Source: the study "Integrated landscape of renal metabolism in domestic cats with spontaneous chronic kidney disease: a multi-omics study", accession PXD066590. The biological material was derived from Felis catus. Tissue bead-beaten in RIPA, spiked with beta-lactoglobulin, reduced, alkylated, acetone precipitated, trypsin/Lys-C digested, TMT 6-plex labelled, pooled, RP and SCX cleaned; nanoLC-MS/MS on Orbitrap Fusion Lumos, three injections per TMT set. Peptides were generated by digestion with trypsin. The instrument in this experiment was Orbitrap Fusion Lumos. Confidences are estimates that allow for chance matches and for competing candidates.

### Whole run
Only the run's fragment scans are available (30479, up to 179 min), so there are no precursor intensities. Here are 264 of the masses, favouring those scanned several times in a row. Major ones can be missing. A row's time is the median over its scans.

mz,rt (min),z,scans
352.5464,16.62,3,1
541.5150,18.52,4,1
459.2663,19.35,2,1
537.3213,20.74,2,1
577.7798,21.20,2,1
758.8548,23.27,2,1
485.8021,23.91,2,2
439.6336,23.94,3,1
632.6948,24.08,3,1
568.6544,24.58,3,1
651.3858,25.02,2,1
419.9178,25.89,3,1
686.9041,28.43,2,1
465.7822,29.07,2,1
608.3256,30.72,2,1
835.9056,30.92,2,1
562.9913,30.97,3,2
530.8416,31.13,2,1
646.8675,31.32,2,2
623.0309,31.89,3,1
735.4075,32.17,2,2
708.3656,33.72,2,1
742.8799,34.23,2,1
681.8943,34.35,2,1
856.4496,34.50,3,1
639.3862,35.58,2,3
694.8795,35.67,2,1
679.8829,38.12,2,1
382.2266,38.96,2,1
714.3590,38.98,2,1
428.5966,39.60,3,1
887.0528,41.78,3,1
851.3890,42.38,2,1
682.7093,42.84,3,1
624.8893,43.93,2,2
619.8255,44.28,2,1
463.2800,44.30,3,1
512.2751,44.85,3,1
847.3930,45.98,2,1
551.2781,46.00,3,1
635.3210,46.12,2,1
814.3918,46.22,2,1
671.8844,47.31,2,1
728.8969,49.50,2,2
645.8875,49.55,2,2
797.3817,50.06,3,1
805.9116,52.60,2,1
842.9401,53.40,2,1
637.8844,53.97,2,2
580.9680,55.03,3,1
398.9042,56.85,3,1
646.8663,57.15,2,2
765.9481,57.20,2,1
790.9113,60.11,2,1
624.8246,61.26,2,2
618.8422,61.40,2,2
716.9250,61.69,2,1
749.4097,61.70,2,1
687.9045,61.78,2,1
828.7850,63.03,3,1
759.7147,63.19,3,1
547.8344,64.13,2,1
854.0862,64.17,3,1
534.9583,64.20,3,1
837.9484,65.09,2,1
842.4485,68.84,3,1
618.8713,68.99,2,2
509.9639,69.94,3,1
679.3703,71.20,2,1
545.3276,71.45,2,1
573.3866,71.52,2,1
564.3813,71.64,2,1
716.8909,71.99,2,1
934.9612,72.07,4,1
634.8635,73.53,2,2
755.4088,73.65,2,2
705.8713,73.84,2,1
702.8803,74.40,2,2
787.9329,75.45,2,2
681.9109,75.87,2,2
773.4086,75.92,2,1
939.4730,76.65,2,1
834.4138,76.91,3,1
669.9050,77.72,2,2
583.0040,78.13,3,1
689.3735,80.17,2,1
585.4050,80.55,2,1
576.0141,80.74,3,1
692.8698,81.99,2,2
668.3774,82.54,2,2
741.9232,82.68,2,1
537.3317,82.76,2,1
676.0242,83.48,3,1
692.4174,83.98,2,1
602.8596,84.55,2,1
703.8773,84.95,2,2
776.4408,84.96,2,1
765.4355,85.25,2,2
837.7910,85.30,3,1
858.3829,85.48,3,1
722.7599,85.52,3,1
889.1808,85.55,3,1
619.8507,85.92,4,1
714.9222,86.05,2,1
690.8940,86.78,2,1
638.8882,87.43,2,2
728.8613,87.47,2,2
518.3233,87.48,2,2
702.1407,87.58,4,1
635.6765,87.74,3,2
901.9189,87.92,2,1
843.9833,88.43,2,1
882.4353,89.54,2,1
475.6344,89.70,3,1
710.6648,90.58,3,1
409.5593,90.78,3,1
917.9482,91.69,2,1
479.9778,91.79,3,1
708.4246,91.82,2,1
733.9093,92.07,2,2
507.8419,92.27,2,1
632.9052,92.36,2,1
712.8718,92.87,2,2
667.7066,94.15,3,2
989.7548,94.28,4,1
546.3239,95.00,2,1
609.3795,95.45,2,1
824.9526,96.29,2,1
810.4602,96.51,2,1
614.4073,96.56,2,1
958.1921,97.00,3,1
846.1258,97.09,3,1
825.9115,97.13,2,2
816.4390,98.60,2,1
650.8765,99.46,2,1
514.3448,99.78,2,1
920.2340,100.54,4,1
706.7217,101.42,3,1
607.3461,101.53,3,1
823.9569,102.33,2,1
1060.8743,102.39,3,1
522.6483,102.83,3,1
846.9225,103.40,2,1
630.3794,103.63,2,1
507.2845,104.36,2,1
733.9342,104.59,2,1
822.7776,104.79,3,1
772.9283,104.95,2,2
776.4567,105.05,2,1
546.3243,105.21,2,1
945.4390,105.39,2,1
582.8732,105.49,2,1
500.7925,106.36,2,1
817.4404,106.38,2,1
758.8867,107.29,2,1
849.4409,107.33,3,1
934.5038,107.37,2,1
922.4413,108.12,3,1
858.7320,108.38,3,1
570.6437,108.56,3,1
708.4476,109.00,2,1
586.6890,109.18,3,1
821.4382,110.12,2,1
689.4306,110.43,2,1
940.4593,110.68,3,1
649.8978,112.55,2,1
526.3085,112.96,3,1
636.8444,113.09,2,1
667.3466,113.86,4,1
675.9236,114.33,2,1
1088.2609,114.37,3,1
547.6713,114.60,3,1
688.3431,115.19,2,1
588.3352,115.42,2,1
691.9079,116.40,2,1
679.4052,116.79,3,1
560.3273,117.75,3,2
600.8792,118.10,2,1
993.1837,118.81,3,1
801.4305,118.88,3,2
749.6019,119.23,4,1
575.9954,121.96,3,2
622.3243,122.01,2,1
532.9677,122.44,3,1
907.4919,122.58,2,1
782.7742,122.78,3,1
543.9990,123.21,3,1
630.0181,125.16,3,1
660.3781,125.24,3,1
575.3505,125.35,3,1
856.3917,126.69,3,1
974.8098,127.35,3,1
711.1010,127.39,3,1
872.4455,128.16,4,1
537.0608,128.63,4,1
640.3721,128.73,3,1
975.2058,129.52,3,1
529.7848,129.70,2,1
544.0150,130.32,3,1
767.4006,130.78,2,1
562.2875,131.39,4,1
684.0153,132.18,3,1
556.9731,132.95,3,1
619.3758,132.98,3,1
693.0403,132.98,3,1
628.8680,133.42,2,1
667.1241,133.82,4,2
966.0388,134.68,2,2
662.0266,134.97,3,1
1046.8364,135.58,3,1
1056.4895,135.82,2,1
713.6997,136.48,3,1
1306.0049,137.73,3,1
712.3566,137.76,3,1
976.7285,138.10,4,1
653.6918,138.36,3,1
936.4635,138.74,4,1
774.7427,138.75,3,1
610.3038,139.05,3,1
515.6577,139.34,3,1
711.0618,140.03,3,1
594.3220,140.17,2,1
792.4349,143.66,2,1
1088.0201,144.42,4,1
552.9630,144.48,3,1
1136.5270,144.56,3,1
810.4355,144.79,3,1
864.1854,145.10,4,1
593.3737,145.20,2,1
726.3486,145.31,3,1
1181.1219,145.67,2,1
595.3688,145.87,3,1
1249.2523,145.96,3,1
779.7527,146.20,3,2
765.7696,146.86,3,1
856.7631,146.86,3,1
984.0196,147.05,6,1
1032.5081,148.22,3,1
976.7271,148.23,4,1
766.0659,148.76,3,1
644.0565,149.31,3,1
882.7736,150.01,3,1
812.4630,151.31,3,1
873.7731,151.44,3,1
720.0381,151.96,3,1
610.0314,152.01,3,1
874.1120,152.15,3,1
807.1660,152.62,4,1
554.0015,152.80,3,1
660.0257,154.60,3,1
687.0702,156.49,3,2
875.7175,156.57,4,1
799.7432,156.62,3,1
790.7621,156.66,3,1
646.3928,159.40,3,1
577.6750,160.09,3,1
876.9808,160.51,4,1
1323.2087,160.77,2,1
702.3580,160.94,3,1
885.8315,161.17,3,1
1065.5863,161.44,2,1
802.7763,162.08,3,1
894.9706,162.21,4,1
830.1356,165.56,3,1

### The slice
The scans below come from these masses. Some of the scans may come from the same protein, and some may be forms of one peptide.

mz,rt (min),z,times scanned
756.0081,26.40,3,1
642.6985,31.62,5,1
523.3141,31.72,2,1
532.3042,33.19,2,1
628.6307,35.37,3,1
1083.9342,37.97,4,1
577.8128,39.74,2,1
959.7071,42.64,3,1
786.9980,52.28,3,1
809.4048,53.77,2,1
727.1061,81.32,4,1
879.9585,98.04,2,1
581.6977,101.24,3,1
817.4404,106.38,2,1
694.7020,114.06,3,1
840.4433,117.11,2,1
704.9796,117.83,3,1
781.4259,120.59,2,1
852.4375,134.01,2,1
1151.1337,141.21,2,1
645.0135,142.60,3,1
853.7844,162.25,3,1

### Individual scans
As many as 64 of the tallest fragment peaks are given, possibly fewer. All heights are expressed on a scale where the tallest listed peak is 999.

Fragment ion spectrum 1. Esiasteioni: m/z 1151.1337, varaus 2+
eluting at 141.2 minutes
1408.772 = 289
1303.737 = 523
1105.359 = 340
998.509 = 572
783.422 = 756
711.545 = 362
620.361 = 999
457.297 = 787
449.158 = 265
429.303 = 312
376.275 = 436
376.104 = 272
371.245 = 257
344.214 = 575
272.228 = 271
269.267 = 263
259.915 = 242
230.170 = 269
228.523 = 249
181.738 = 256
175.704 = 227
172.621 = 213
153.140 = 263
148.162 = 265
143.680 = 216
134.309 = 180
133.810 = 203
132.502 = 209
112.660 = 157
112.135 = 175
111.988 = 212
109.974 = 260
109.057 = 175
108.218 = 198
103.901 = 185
Hits:
  [+229.1629]-NLYYTNPGTMSIEVLK[+229.1629]: 0.90
From: EGF-like domain-containing protein (LRP2, A0ABI8A380)
Explained peaks: 376.275 y1 +K[+229.1629]; 1303.737 y10; 344.214 b1 +[+229.1629]-N; 457.297 b2 +L; 620.361 b3 +Y; 783.422 b4 +Y; 998.509 b6 +TN; 429.303 a2; 230.170 whole tag

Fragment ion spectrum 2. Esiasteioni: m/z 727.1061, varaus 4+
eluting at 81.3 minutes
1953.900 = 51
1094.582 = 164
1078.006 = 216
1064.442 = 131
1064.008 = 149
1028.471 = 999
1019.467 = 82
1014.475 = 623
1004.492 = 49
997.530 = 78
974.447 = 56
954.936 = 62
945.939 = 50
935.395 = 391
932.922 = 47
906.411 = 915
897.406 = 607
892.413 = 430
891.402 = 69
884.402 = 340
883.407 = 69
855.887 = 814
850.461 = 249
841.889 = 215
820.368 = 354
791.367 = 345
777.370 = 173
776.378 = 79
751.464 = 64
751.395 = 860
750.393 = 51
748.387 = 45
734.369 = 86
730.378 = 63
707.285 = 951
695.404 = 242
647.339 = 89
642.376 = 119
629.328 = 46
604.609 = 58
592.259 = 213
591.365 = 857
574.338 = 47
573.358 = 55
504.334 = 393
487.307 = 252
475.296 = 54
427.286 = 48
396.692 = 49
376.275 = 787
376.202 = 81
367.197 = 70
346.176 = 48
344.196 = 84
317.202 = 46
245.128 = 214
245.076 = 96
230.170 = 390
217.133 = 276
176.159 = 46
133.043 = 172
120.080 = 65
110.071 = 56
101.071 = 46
Hits:
  [+229.1629]-SC[+57.0215]DDIDEC[+57.0215]K[+229.1629]ETPFVC[+57.0215]SQK[+229.1629]: 0.99
From: EGF-like domain-containing protein (LRP2, A0ABI8A380)
Explained peaks: 376.275 y1 +K[+229.1629]; 504.334 y2 +Q; 591.365 y3 +S; 751.395 y4 +C[+57.0215]; 376.202 y4^2; 850.461 y5 +V; 997.530 y6 +F; 1094.582 y7 +P; 317.202 b1 +[+229.1629]-S; 592.259 b3 +C[+57.0215]D; 707.285 b4 +D; 820.368 b5 +I; 935.395 b6 +D; 1064.442 b7 +E; 791.367 b9^2 +C[+57.0215]K[+229.1629]; 855.887 b10^2 +E; 906.411 b11^2 +T; 954.936 b12^2 +P; 1028.471 b13^2 +F; 1078.006 b14^2 +V; 487.307 y2-17; 573.358 y3-18; 574.338 y3-17; 734.369 y4-17; 367.197 y4-18^2; 897.406 b11-18^2; 945.939 b12-18^2; 1019.467 b13-18^2; 217.133 internal-PF-28; 245.076 internal-DE; 245.128 internal-PF; 344.196 internal-PFV; 346.176 internal-TPF; 629.328 internal-EC[+57.0215]K[+229.1629]-18; 647.339 internal-EC[+57.0215]K[+229.1629]; 748.387 internal-C[+57.0215]K[+229.1629]ET; 776.378 internal-EC[+57.0215]K[+229.1629]E; 101.071 Q immonium; 120.080 F immonium; 133.043 C(cam) immonium; 230.170 whole tag

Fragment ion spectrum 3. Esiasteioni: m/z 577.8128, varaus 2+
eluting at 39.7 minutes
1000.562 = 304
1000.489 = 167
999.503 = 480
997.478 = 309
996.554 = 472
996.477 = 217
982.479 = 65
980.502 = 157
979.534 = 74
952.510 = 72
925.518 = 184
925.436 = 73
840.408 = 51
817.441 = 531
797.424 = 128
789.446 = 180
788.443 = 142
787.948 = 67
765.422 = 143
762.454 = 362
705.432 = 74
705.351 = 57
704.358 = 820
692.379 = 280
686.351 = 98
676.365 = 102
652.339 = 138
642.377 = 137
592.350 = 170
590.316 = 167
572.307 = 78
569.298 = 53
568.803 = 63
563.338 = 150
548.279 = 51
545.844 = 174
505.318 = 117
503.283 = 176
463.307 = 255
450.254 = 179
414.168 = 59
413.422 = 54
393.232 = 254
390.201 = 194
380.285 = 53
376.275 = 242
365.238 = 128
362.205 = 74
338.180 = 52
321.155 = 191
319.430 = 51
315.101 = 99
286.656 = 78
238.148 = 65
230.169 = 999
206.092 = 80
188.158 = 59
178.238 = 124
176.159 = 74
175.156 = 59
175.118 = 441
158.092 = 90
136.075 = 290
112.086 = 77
Hits:
  [+229.1629]-C[+57.0215]ISNIYR: 0.99
From: EGF-like domain-containing protein (LRP2, A0ABI8A380)
Explained peaks: 175.118 y1 +R; 338.180 y2 +Y; 652.339 y5 +SNI; 765.422 y6 +I; 390.201 b1 +[+229.1629]-C[+57.0215]; 503.283 b2 +I; 590.316 b3 +S; 704.358 b4 +N; 817.441 b5 +I; 980.502 b6 +Y; 158.092 y1-17; 321.155 y2-17; 548.279 y4-17; 572.307 b3-18; 686.351 b4-18; 362.205 a1; 676.365 a4; 789.446 a5; 952.510 a6; 568.803 prec-18^2; 569.298 prec-17^2; 112.086 R-17 immonium; 136.075 Y immonium; 230.169 whole tag

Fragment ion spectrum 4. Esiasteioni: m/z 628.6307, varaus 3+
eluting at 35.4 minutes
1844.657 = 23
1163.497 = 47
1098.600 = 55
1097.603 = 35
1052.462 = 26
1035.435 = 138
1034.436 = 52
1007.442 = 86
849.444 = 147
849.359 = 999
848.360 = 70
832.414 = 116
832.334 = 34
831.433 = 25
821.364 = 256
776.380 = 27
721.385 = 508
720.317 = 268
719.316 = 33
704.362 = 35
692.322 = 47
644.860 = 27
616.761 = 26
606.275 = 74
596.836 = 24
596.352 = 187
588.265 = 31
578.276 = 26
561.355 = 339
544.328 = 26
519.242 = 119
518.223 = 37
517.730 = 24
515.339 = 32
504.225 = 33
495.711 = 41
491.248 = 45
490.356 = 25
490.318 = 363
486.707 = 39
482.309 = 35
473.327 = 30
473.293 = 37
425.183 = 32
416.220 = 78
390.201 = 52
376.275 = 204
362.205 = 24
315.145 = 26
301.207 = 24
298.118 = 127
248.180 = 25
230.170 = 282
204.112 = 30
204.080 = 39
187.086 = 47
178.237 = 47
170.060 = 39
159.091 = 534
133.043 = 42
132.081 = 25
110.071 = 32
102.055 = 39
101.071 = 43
Hits:
  [+229.1629]-C[+57.0215]ESNEWQC[+57.0215]ANK[+229.1629]: 0.99
From: EGF-like domain-containing protein (LRP2, A0ABI8A380)
Explained peaks: 376.275 y1 +K[+229.1629]; 490.318 y2 +N; 561.355 y3 +A; 721.385 y4 +C[+57.0215]; 849.444 y5 +Q; 390.201 b1 +[+229.1629]-C[+57.0215]; 519.242 b2 +E; 606.275 b3 +S; 720.317 b4 +N; 849.359 b5 +E; 1035.435 b6 +W; 1163.497 b7 +Q; 473.293 y2-17; 544.328 y3-17; 704.362 y4-17; 832.414 y5-17; 588.265 b3-18; 832.334 b5-17; 362.205 a1; 491.248 a2; 578.276 a3; 692.322 a4; 821.364 a5; 1007.442 a6; 315.145 internal-WQ; 101.071 Q immonium; 102.055 E immonium; 133.043 C(cam) immonium; 159.091 W immonium; 230.170 whole tag

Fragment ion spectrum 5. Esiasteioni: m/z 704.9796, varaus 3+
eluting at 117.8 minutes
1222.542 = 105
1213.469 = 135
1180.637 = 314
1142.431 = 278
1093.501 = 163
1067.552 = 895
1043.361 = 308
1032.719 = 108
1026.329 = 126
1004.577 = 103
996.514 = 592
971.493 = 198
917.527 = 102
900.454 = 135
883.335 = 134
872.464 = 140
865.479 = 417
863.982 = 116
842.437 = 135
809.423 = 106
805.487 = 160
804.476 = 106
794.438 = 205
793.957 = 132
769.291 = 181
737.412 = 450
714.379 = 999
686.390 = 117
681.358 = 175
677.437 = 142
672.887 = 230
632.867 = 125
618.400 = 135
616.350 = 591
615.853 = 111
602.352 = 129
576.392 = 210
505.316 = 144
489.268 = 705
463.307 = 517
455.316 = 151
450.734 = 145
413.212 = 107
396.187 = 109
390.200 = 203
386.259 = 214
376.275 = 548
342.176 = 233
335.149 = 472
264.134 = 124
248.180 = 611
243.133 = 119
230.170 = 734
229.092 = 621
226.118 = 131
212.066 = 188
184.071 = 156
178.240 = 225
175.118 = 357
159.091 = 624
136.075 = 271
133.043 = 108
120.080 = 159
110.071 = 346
Hits:
  [+229.1629]-C[+57.0215]VPQWAVC[+57.0215]NGFDDC[+57.0215]R: 0.99
From: EGF-like domain-containing protein (LRP2, A0ABI8A380)
Explained peaks: 175.118 y1 +R; 335.149 y2 +C[+57.0215]; 769.291 y6; 883.335 y7 +N; 1043.361 y8 +C[+57.0215]; 1142.431 y9 +V; 1213.469 y10 +A; 390.200 b1 +[+229.1629]-C[+57.0215]; 489.268 b2 +V; 714.379 b4 +PQ; 900.454 b5 +W; 971.493 b6 +A; 1026.329 y8-17; 872.464 a5; 120.080 F immonium; 133.043 C(cam) immonium; 159.091 W immonium; 230.170 whole tag

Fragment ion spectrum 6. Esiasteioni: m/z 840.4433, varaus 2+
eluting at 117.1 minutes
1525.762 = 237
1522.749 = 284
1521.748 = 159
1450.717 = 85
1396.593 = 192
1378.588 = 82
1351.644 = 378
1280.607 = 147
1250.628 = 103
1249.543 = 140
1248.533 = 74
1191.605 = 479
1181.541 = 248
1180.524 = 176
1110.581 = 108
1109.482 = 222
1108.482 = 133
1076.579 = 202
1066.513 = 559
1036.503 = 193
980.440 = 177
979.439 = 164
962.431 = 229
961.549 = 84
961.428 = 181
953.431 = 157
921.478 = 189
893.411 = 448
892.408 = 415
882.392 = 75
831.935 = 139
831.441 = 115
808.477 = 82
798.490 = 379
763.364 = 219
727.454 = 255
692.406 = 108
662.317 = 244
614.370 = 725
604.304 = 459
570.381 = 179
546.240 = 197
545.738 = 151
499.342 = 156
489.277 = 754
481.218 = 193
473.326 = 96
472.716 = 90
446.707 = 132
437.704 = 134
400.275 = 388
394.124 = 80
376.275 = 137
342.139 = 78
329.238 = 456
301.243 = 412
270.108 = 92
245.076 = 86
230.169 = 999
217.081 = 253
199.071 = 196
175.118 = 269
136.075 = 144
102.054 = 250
Hits:
  [+229.1629]-VAVDLAYDDISNR: 0.99
From: EGF-like domain-containing protein (LRP2, A0ABI8A380)
Explained peaks: 175.118 y1 +R; 489.277 y4 +ISN; 604.304 y5 +D; 882.392 y7 +YD; 953.431 y8 +A; 1066.513 y9 +L; 1181.541 y10 +D; 1280.607 y11 +V; 1351.644 y12 +A; 329.238 b1 +[+229.1629]-V; 400.275 b2 +A; 499.342 b3 +V; 614.370 b4 +D; 727.454 b5 +L; 798.490 b6 +A; 961.549 b7 +Y; 1076.579 b8 +D; 1191.605 b9 +D; 301.243 a1; 831.441 prec-18^2; 831.935 prec-17^2; 394.124 internal-YDD; 136.075 Y immonium; 230.169 whole tag

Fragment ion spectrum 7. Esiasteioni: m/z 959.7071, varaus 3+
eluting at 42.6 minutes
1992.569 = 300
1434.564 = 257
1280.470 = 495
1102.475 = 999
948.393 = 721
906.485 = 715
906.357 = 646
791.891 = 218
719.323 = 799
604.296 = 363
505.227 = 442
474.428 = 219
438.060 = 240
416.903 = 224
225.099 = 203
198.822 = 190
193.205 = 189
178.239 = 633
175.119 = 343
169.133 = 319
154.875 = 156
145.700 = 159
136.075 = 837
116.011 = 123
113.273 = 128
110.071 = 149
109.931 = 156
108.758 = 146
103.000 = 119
Hits:
  [+229.1629]-C[+57.0215]DVDNDC[+57.0215]GDYSDEPVSEC[+57.0215]MSHR with an M+1 precursor: 0.90
From: EGF-like domain-containing protein (LRP2, A0ABI8A380)
Explained peaks: 175.119 y1 +R; 906.357 y7; 1102.475 y9 +PV; 505.227 b2 +[+229.1629]-C[+57.0215]D; 604.296 b3 +V; 719.323 b4 +D; 948.393 b6 +ND; 1280.470 b9 +C[+57.0215]GD; 225.099 internal-SH; 110.071 H immonium; 136.075 Y immonium

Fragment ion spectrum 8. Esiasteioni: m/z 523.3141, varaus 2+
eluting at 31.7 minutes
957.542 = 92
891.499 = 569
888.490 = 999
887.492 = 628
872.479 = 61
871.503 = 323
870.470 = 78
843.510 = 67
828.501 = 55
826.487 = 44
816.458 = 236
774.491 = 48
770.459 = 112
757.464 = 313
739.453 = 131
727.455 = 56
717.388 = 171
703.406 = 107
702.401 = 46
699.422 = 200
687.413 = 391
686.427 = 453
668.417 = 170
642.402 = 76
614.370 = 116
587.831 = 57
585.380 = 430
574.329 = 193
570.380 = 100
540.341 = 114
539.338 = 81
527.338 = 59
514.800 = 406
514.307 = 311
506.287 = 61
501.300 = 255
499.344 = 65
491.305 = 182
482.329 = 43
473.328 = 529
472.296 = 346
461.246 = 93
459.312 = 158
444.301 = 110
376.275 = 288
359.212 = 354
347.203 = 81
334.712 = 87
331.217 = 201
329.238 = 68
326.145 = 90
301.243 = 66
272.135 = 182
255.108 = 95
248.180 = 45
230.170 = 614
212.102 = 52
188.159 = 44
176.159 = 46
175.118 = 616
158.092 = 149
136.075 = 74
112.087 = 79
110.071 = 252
Hits:
  [+229.1629]-EILTANR: 0.98
From: EGF-like domain-containing protein (LRP2, A0ABI8A380)
Explained peaks: 175.118 y1 +R; 461.246 y4 +TAN; 574.329 y5 +L; 687.413 y6 +I; 359.212 b1 +[+229.1629]-E; 472.296 b2 +I; 585.380 b3 +L; 686.427 b4 +T; 757.464 b5 +A; 871.503 b6 +N; 158.092 y1-17; 272.135 y2-17; 668.417 b4-18; 739.453 b5-18; 331.217 a1; 444.301 a2; 843.510 a6; 514.307 prec-18^2; 514.800 prec-17^2; 112.087 R-17 immonium; 230.170 whole tag

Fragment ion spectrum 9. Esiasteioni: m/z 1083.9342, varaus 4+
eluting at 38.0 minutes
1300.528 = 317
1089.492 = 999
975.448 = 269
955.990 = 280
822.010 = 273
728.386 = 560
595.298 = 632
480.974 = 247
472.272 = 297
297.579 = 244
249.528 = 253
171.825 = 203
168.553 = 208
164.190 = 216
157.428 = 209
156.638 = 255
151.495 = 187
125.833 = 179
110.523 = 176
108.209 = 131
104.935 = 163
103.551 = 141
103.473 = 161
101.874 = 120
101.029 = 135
Hits:
  [+229.1629]-NQQQC[+57.0215]SNPC[+57.0215]SEFNGGC[+57.0215]SHIC[+57.0215]APGPN[+0.9840]GAEC[+57.0215]QC[+57.0215]PHEGR with an M+1 precursor: 0.45
  [+229.1629]-NQQQC[+57.0215]SNPC[+57.0215]SEFN[+0.9840]GGC[+57.0215]SHIC[+57.0215]APGPNGAEC[+57.0215]QC[+57.0215]PHEGR with an M+1 precursor: 0.10
From: EGF-like domain-containing protein (LRP2, A0ABI8A380), if the peptide is right
Explained peaks (best match): 595.298 y5; 1300.528 y11; 472.272 b2 +[+229.1629]-NQ; 728.386 b4 +QQ; 975.448 b6 +C[+57.0215]S; 1089.492 b7 +N

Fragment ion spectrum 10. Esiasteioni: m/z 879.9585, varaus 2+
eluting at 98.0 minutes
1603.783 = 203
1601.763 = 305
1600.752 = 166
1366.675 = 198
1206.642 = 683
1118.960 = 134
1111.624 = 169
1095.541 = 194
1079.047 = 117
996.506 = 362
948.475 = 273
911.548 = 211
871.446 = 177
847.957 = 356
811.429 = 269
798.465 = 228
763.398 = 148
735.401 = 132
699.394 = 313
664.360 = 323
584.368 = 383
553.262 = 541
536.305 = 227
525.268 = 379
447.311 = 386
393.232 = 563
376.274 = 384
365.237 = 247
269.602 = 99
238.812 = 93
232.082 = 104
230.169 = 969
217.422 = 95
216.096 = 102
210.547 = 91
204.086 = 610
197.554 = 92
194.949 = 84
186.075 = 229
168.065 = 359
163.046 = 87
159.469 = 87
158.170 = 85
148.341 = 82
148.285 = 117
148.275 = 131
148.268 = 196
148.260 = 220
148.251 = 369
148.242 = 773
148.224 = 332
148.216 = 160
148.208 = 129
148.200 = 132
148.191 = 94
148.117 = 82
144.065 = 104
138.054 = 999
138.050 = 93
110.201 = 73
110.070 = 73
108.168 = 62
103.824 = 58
Hits:
  [+229.1629]-YC[+57.0215]PLGQFQC[+57.0215]K[+229.1629]: 0.99
From: EGF-like domain-containing protein (LRP2, A0ABI8A380)
Explained peaks: 376.274 y1 +K[+229.1629]; 536.305 y2 +C[+57.0215]; 664.360 y3 +Q; 811.429 y4 +F; 996.506 y6 +GQ; 1206.642 y8 +PL; 1366.675 y9 +C[+57.0215]; 393.232 b1 +[+229.1629]-Y; 553.262 b2 +C[+57.0215]; 763.398 b4 +PL; 948.475 b6 +GQ; 1095.541 b7 +F; 365.237 a1; 525.268 a2; 735.401 a4; 871.446 prec-17^2; 230.169 whole tag

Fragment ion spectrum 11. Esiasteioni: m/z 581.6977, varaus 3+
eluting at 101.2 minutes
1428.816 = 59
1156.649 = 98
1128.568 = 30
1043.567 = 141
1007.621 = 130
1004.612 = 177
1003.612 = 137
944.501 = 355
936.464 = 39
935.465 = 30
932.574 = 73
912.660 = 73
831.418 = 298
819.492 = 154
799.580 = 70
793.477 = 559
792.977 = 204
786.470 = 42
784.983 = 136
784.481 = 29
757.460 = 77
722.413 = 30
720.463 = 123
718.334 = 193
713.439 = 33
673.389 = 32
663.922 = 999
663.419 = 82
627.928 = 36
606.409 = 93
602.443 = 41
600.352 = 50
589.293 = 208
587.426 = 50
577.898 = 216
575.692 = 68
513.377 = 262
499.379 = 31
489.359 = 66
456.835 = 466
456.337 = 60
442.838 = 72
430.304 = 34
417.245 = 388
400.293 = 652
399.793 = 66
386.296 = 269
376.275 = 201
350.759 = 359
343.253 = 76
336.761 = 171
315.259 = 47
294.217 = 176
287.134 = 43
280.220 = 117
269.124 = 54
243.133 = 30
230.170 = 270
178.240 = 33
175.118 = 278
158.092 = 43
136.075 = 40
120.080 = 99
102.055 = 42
Hits:
  [+229.1629]-K[+229.1629]LVIIEGDLER: 0.99
From: Tropomyosin 3 (TPM3, A0ABI7ZJ59)
Explained peaks: 175.118 y1 +R; 417.245 y3 +LE; 589.293 y5 +GD; 718.334 y6 +E; 831.418 y7 +I; 944.501 y8 +I; 1043.567 y9 +V; 1156.649 y10 +L; 587.426 b1 +[+229.1629]-K[+229.1629]; 294.217 b1^2; 350.759 b2^2 +L; 799.580 b3 +V; 400.293 b3^2; 912.660 b4 +I; 456.835 b4^2; 513.377 b5^2 +I; 577.898 b6^2 +E; 606.409 b7^2 +G; 663.922 b8^2 +D; 720.463 b9^2 +L; 784.983 b10^2 +E; 158.092 y1-17; 287.134 y2-17; 575.692 prec-18^3; 243.133 internal-IE; 102.055 E immonium; 230.170 whole tag

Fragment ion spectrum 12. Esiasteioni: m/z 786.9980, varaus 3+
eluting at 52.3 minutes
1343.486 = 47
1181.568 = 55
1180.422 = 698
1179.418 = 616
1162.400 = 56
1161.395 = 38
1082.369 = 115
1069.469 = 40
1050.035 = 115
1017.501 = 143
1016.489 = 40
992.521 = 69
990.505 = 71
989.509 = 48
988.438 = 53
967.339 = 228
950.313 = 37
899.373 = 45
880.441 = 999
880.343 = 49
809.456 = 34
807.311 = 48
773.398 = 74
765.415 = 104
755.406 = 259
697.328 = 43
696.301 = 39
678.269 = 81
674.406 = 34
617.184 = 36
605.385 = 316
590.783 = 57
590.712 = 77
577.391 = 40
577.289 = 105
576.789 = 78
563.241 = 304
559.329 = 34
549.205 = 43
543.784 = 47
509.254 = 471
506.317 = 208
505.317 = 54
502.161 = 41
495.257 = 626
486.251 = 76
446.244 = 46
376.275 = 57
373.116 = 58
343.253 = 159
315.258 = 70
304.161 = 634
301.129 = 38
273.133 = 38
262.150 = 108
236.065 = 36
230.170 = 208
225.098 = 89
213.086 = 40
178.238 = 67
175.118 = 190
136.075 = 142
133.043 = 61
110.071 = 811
Hits:
  [+229.1629]-IYVC[+57.0215]DHYPDC[+57.0215]EDGSDER: 0.99
From: EGF-like domain-containing protein (LRP2, A0ABI8A380)
Explained peaks: 175.118 y1 +R; 304.161 y2 +E; 563.241 y5 +GSD; 678.269 y6 +D; 807.311 y7 +E; 967.339 y8 +C[+57.0215]; 1082.369 y9 +D; 1179.418 y10 +P; 343.253 b1 +[+229.1629]-I; 506.317 b2 +Y; 605.385 b3 +V; 765.415 b4 +C[+57.0215]; 880.441 b5 +D; 1017.501 b6 +H; 509.254 b6^2; 590.783 b7^2 +Y; 950.313 y8-17; 1162.400 y10-17; 315.258 a1; 577.391 a3; 989.509 a6; 213.086 internal-PD; 273.133 internal-HY-28; 301.129 internal-HY; 373.116 internal-PDC[+57.0215]; 502.161 internal-PDC[+57.0215]E; 617.184 internal-PDC[+57.0215]ED; 110.071 H immonium; 133.043 C(cam) immonium; 136.075 Y immonium; 230.170 whole tag; 1180.422 y10 iso1

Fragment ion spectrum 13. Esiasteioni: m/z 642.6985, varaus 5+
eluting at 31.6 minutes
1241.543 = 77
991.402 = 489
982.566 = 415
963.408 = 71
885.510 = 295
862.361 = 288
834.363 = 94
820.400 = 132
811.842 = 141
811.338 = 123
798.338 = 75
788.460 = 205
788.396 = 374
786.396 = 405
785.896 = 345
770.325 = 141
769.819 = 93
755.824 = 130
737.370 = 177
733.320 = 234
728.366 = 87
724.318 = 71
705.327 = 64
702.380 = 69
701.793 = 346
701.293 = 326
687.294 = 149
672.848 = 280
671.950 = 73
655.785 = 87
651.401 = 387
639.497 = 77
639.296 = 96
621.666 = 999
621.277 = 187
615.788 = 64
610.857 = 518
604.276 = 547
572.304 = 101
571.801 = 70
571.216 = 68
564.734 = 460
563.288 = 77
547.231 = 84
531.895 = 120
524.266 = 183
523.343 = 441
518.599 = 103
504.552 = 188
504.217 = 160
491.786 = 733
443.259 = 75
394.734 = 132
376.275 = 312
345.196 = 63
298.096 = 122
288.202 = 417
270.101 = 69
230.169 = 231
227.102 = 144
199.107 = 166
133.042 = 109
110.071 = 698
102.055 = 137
Hits:
  [+229.1629]-DGSDEEEHLC[+57.0215]HTPETTC[+57.0215]PPHQFK[+229.1629]: 0.99
From: EGF-like domain-containing protein (LRP2, A0ABI8A380)
Explained peaks: 376.275 y1 +K[+229.1629]; 523.343 y2 +F; 651.401 y3 +Q; 788.460 y4 +H; 394.734 y4^2; 885.510 y5 +P; 443.259 y5^2; 982.566 y6 +P; 491.786 y6^2; 571.801 y7^2 +C[+57.0215]; 672.848 y9^2 +TT; 737.370 y10^2 +E; 785.896 y11^2 +P; 524.266 y11^3; 345.196 b1 +[+229.1629]-D; 604.276 b4 +GSD; 733.320 b5 +E; 862.361 b6 +E; 991.402 b7 +E; 564.734 b8^2 +H; 1241.543 b9 +L; 621.277 b9^2; 701.293 b10^2 +C[+57.0215]; 769.819 b11^2 +H; 547.231 b12^3 +T; 563.288 y7-17^2; 728.366 y10-18^2; 811.338 b12-18^2; 705.327 a5; 834.363 a6; 963.408 a7; 639.296 prec-17^5; 199.107 internal-TP; 227.102 internal-PE; 270.101 internal-C[+57.0215]H-28; 298.096 internal-C[+57.0215]H; 102.055 E immonium; 110.071 H immonium; 133.042 C(cam) immonium; 230.169 whole tag; 639.497 prec-17^5 iso1; 701.793 b10^2 iso1; 770.325 b11^2 iso1; 786.396 y11^2 iso1; 811.842 b12-18^2 iso1

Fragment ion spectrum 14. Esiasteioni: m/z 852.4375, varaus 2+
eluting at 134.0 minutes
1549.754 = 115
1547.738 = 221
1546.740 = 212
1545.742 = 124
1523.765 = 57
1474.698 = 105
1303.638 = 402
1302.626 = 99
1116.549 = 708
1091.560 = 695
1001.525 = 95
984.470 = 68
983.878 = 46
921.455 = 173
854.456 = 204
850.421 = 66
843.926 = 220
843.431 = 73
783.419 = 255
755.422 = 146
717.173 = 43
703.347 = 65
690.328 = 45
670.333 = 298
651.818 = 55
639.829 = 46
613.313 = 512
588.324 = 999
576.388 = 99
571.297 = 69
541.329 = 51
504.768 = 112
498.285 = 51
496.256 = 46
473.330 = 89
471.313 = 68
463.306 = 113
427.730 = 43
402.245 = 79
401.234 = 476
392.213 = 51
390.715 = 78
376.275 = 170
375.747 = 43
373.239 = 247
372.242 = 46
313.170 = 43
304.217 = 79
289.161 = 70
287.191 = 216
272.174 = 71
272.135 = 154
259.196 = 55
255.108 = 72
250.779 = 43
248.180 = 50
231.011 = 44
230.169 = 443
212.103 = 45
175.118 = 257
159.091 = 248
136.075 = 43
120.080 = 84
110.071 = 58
Hits:
  [+229.1629]-GNPDGIAFDWINR: 0.99
From: EGF-like domain-containing protein (LRP2, A0ABI8A380)
Explained peaks: 175.118 y1 +R; 289.161 y2 +N; 402.245 y3 +I; 588.324 y4 +W; 703.347 y5 +D; 850.421 y6 +F; 921.455 y7 +A; 1091.560 y9 +GI; 1303.638 y11 +PD; 287.191 b1 +[+229.1629]-G; 401.234 b2 +N; 498.285 b3 +P; 613.313 b4 +D; 670.333 b5 +G; 783.419 b6 +I; 854.456 b7 +A; 1001.525 b8 +F; 1116.549 b9 +D; 1302.626 b10 +W; 272.135 y2-17; 571.297 y4-17; 259.196 a1; 373.239 a2; 755.422 a6; 843.431 prec-18^2; 843.926 prec-17^2; 212.103 internal-NP; 120.080 F immonium; 159.091 W immonium; 230.169 whole tag

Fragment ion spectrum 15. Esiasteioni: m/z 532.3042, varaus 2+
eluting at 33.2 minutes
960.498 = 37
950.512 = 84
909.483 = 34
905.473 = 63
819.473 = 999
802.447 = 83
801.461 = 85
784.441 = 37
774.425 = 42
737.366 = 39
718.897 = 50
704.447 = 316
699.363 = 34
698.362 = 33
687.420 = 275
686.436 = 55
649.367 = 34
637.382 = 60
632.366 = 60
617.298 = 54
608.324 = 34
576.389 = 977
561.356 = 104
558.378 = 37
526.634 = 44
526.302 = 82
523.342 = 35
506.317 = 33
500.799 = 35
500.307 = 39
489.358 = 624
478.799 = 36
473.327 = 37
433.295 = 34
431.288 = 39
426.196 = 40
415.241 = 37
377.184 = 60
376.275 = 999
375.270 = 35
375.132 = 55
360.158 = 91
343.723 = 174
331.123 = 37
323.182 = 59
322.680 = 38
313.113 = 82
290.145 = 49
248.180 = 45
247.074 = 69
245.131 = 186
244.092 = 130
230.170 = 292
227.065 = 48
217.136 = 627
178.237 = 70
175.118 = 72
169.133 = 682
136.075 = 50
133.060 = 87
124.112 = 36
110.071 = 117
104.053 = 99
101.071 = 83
Hits:
  LMDQSLK[+229.1629]: 0.99
From: Tropomyosin 3 (TPM3, A0ABI7ZJ59)
Explained peaks: 376.275 y1 +K[+229.1629]; 489.358 y2 +L; 576.389 y3 +S; 704.447 y4 +Q; 819.473 y5 +D; 950.512 y6 +M; 245.131 b2 +LM; 360.158 b3 +D; 558.378 y3-18; 686.436 y4-18; 687.420 y4-17; 343.723 y4-18^2; 801.461 y5-18; 802.447 y5-17; 217.136 a2; 244.092 internal-DQ; 247.074 internal-MD; 313.113 internal-DQS-18; 331.123 internal-DQS; 375.132 internal-MDQ; 101.071 Q immonium; 104.053 M immonium; 230.170 whole tag

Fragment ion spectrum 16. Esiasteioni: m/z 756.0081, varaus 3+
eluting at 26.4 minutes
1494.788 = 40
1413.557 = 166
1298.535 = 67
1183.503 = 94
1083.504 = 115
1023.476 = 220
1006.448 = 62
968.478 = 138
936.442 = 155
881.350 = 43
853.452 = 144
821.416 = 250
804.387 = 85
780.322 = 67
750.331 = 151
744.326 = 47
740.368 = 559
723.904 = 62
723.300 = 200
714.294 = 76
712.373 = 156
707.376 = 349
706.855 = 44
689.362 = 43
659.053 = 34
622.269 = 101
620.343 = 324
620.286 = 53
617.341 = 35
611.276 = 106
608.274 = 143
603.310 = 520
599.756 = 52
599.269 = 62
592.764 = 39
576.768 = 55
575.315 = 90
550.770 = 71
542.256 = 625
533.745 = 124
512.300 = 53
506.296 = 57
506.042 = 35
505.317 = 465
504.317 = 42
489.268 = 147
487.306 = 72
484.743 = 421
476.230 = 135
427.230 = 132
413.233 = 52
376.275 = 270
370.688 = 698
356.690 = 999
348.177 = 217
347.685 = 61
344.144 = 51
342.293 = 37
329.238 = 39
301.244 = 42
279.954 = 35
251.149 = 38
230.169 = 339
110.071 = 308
Hits:
  [+229.1629]-VC[+57.0215]NHLDDC[+57.0215]SDNSDEK[+229.1629]: 0.99
From: EGF-like domain-containing protein (LRP2, A0ABI8A380)
Explained peaks: 376.275 y1 +K[+229.1629]; 505.317 y2 +E; 620.343 y3 +D; 707.376 y4 +S; 821.416 y5 +N; 936.442 y6 +D; 1023.476 y7 +S; 1183.503 y8 +C[+57.0215]; 1298.535 y9 +D; 1413.557 y10 +D; 329.238 b1 +[+229.1629]-V; 489.268 b2 +C[+57.0215]; 603.310 b3 +N; 740.368 b4 +H; 370.688 b4^2; 853.452 b5 +L; 427.230 b5^2; 968.478 b6 +D; 484.743 b6^2; 1083.504 b7 +D; 542.256 b7^2; 622.269 b8^2 +C[+57.0215]; 723.300 b10^2 +SD; 780.322 b11^2 +N; 881.350 b13^2 +SD; 487.306 y2-18; 689.362 y4-18; 804.387 y5-17; 1006.448 y7-17; 476.230 b6-17^2; 533.745 b7-17^2; 714.294 b10-18^2; 301.244 a1; 575.315 a3; 712.373 a4; 750.331 prec-17^3; 251.149 internal-HL; 344.144 internal-LDD; 110.071 H immonium; 230.169 whole tag

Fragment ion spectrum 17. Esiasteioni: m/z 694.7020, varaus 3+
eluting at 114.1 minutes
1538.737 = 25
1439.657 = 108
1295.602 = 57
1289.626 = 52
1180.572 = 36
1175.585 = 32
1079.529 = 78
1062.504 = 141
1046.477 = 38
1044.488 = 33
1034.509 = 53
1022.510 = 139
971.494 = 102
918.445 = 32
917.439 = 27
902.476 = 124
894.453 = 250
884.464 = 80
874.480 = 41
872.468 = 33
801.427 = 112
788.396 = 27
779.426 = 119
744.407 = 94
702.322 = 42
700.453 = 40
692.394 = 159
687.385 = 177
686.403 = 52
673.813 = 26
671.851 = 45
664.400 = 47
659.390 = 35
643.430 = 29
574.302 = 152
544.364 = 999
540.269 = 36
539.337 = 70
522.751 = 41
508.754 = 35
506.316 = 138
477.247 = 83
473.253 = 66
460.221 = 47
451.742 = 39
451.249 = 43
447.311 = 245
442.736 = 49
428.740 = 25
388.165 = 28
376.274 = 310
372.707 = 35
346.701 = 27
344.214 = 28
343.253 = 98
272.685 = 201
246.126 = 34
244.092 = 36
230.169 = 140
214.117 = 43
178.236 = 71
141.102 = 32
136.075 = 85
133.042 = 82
Hits:
  [+229.1629]-LYWSDQGTDSGVPAK[+229.1629]: 0.99
From: EGF-like domain-containing protein (LRP2, A0ABI8A380)
Explained peaks: 376.274 y1 +K[+229.1629]; 447.311 y2 +A; 544.364 y3 +P; 272.685 y3^2; 643.430 y4 +V; 700.453 y5 +G; 343.253 b1 +[+229.1629]-L; 506.316 b2 +Y; 692.394 b3 +W; 779.426 b4 +S; 894.453 b5 +D; 1022.510 b6 +Q; 1079.529 b7 +G; 1180.572 b8 +T; 1295.602 b9 +D; 1439.657 b11 +SG; 1538.737 b12 +V; 1062.504 b7-17; 664.400 a3; 244.092 internal-DQ; 136.075 Y immonium; 230.169 whole tag

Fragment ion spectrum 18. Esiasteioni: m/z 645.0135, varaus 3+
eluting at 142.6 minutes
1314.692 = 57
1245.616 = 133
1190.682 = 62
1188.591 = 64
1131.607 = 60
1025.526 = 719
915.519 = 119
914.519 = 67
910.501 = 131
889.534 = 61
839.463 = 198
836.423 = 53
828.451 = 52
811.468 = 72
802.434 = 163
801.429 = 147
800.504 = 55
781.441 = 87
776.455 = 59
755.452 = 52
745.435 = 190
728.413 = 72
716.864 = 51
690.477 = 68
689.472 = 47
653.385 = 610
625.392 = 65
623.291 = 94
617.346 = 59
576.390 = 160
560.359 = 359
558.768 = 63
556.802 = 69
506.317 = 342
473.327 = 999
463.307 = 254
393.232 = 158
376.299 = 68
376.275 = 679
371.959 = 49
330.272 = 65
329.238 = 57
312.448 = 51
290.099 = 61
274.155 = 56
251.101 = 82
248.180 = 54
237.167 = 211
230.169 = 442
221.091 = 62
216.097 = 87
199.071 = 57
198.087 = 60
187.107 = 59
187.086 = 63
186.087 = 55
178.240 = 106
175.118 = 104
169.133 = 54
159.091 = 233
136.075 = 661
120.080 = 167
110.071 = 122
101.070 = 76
Hits:
  [+229.1629]-YLFWADYGQSPK[+229.1629]: 0.99
From: EGF-like domain-containing protein (LRP2, A0ABI8A380)
Explained peaks: 376.275 y1 +K[+229.1629]; 473.327 y2 +P; 237.167 y2^2; 560.359 y3 +S; 745.435 y5 +GQ; 393.232 b1 +[+229.1629]-Y; 506.317 b2 +L; 653.385 b3 +F; 839.463 b4 +W; 910.501 b5 +A; 1025.526 b6 +D; 1188.591 b7 +Y; 1245.616 b8 +G; 728.413 y5-17; 625.392 a3; 811.468 a4; 186.087 internal-GQ; 198.087 internal-QS-18; 216.097 internal-QS; 221.091 internal-YG; 101.070 Q immonium; 120.080 F immonium; 136.075 Y immonium; 159.091 W immonium; 230.169 whole tag

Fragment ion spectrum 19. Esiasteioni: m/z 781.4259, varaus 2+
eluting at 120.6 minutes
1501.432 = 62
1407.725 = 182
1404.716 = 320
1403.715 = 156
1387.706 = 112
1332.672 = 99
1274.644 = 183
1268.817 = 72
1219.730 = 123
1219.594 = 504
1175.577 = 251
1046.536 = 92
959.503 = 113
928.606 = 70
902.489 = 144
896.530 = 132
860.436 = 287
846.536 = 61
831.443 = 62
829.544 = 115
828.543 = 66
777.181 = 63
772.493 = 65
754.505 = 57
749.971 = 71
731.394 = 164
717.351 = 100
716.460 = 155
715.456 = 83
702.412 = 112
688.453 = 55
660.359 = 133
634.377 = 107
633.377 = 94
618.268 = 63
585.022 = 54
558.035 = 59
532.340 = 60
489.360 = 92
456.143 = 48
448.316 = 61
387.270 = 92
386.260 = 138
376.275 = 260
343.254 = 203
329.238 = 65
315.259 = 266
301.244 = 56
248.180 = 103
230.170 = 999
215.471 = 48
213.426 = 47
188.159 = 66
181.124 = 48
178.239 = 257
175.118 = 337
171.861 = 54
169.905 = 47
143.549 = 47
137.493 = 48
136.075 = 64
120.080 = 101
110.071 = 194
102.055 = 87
Hits:
  [+229.1629]-IGMEAEVSEVIR: 0.99
From: EGF-like domain-containing protein (LRP2, A0ABI8A380)
Explained peaks: 175.118 y1 +R; 387.270 y3 +VI; 702.412 y6 +VSE; 902.489 y8 +AE; 1219.594 y11 +GME; 343.254 b1 +[+229.1629]-I; 660.359 b4 +GME; 731.394 b5 +A; 860.436 b6 +E; 959.503 b7 +V; 1046.536 b8 +S; 1175.577 b9 +E; 1274.644 b10 +V; 315.259 a1; 102.055 E immonium; 230.170 whole tag

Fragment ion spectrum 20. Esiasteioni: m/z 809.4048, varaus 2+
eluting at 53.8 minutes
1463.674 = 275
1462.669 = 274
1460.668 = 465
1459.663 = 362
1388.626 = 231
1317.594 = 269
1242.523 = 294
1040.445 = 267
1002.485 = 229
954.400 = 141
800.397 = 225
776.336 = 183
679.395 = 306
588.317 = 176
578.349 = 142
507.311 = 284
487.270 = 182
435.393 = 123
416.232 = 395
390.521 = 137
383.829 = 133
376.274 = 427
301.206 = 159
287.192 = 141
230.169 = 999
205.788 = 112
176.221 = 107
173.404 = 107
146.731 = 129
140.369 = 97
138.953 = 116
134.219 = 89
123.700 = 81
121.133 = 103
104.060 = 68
Hits:
  [+229.1629]-ADAEC[+57.0215]YTAMK[+229.1629]: 0.99
From: Erlin (ERLIN2, A0ABI7ZYQ8)
Explained peaks: 376.274 y1 +K[+229.1629]; 507.311 y2 +M; 578.349 y3 +A; 679.395 y4 +T; 1002.485 y6 +C[+57.0215]Y; 1317.594 y9 +DAE; 301.206 b1 +[+229.1629]-A; 416.232 b2 +D; 487.270 b3 +A; 776.336 b5 +EC[+57.0215]; 1040.445 b7 +YT; 1242.523 b9 +AM; 800.397 prec-18^2; 230.169 whole tag

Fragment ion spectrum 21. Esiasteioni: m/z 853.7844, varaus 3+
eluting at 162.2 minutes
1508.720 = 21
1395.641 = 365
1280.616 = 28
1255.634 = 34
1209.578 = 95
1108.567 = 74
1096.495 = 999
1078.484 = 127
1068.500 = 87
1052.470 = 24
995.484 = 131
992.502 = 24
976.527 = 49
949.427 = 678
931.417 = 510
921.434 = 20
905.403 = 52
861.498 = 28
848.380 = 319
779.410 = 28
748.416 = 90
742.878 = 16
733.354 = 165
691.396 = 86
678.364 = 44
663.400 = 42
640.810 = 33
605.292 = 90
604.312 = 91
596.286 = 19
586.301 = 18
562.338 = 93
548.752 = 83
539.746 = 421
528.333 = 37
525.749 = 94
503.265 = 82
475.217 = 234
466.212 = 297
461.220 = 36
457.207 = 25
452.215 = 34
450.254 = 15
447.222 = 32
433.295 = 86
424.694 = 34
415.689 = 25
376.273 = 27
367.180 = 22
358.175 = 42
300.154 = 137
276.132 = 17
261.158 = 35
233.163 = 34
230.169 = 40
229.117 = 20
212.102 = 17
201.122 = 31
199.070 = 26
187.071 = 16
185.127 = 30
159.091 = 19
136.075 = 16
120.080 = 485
Hits:
  [+229.1629]-YGIN[+0.9840]TTDIFQTVDLWEGK[+229.1629]: 0.95
From: Transgelin (TAGLN2, A0ABI7XMM5)
Explained peaks: 376.273 y1 +K[+229.1629]; 433.295 y2 +G; 562.338 y3 +E; 748.416 y4 +W; 861.498 y5 +L; 976.527 y6 +D; 450.254 b2 +[+229.1629]-YG; 678.364 b4 +IN[+0.9840]; 779.410 b5 +T; 995.484 b7 +TD; 1108.567 b8 +I; 1255.634 b9 +F; 120.080 F immonium; 136.075 Y immonium; 159.091 W immonium; 230.169 whole tag

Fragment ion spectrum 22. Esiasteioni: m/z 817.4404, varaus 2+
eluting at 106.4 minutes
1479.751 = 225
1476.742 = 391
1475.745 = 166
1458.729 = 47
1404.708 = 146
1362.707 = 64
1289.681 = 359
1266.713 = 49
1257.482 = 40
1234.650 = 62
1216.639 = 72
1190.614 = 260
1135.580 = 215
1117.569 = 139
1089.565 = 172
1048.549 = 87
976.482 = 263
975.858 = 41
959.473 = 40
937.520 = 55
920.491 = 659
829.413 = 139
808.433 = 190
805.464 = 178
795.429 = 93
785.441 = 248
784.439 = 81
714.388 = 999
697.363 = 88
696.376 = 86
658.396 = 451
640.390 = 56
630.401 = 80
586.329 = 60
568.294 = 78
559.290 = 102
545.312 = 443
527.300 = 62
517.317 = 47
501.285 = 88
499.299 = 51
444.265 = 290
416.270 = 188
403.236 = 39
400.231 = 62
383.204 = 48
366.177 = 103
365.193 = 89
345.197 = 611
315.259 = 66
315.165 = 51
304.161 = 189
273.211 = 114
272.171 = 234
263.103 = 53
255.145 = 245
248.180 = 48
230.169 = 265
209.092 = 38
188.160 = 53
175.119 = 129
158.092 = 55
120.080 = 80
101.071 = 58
Hits:
  [+229.1629]-DVTIFDQSVQPR: 0.99
From: EGF-like domain-containing protein (LRP2, A0ABI8A380)
Explained peaks: 175.119 y1 +R; 272.171 y2 +P; 400.231 y3 +Q; 499.299 y4 +V; 586.329 y5 +S; 714.388 y6 +Q; 829.413 y7 +D; 976.482 y8 +F; 1089.565 y9 +I; 1190.614 y10 +T; 1289.681 y11 +V; 345.197 b1 +[+229.1629]-D; 444.265 b2 +V; 545.312 b3 +T; 658.396 b4 +I; 805.464 b5 +F; 920.491 b6 +D; 1048.549 b7 +Q; 1135.580 b8 +S; 1234.650 b9 +V; 1362.707 b10 +Q; 158.092 y1-17; 255.145 y2-17; 383.204 y3-17; 696.376 y6-18; 697.363 y6-17; 527.300 b3-18; 640.390 b4-18; 1117.569 b8-18; 1216.639 b9-18; 416.270 a2; 517.317 a3; 630.401 a4; 808.433 prec-18^2; 263.103 internal-FD; 315.165 internal-QSV; 101.071 Q immonium; 120.080 F immonium; 230.169 whole tag

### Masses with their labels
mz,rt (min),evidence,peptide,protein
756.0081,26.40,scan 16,[+229.1629]-VC[+57.0215]NHLDDC[+57.0215]SDNSDEK[+229.1629],LRP2
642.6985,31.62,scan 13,[+229.1629]-DGSDEEEHLC[+57.0215]HTPETTC[+57.0215]PPHQFK[+229.1629],LRP2
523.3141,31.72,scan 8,[+229.1629]-EILTANR,LRP2
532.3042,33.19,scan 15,LMDQSLK[+229.1629],TPM3
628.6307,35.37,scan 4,[+229.1629]-C[+57.0215]ESNEWQC[+57.0215]ANK[+229.1629],LRP2
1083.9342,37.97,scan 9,[+229.1629]-NQQQC[+57.0215]SNPC[+57.0215]SEFNGGC[+57.0215]SHIC[+57.0215]APGPN[+0.9840]GAEC[+57.0215]QC[+57.0215]PHEGR with an M+1 precursor (only a guess),"LRP2, if the peptide is right"
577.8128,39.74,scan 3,[+229.1629]-C[+57.0215]ISNIYR,LRP2
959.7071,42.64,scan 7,[+229.1629]-C[+57.0215]DVDNDC[+57.0215]GDYSDEPVSEC[+57.0215]MSHR with an M+1 precursor,LRP2
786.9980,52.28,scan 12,[+229.1629]-IYVC[+57.0215]DHYPDC[+57.0215]EDGSDER,LRP2
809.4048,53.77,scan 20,[+229.1629]-ADAEC[+57.0215]YTAMK[+229.1629],ERLIN2
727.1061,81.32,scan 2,[+229.1629]-SC[+57.0215]DDIDEC[+57.0215]K[+229.1629]ETPFVC[+57.0215]SQK[+229.1629],LRP2
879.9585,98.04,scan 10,[+229.1629]-YC[+57.0215]PLGQFQC[+57.0215]K[+229.1629],LRP2
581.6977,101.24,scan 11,[+229.1629]-K[+229.1629]LVIIEGDLER,TPM3
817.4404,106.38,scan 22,[+229.1629]-DVTIFDQSVQPR,LRP2
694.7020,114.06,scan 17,[+229.1629]-LYWSDQGTDSGVPAK[+229.1629],LRP2
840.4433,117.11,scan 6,[+229.1629]-VAVDLAYDDISNR,LRP2
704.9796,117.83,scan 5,[+229.1629]-C[+57.0215]VPQWAVC[+57.0215]NGFDDC[+57.0215]R,LRP2
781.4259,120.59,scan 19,[+229.1629]-IGMEAEVSEVIR,LRP2
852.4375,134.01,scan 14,[+229.1629]-GNPDGIAFDWINR,LRP2
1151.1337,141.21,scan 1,[+229.1629]-NLYYTNPGTMSIEVLK[+229.1629],LRP2
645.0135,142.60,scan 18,[+229.1629]-YLFWADYGQSPK[+229.1629],LRP2
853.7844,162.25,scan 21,[+229.1629]-YGIN[+0.9840]TTDIFQTVDLWEGK[+229.1629],TAGLN2

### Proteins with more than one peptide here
- Scans 1, 2, 3, 4, 5, 6, 7, 8, 10, 12, 13, 14, 16, 17, 18, 19 and 22: 17 peptides of EGF-like domain-containing protein (LRP2, A0ABI8A380). These scans cover residues 199-215, 774-780, 1198-1204, 1837-1852, 1888-1902, 2204-2215, 2262-2273, 2326-2337, 2421-2433, 2467-2479, 3059-3081, 3093-3107, 3149-3166, 3552-3561, 3594-3604, 3654-3675 and 3690-3704 of its 4651 residues. Scan 9 may belong here too.
- Scans 11 and 15: 2 peptides of Tropomyosin 3 (TPM3, A0ABI7ZJ59). These scans cover residues 169-179 and 200-206 of its 285 residues.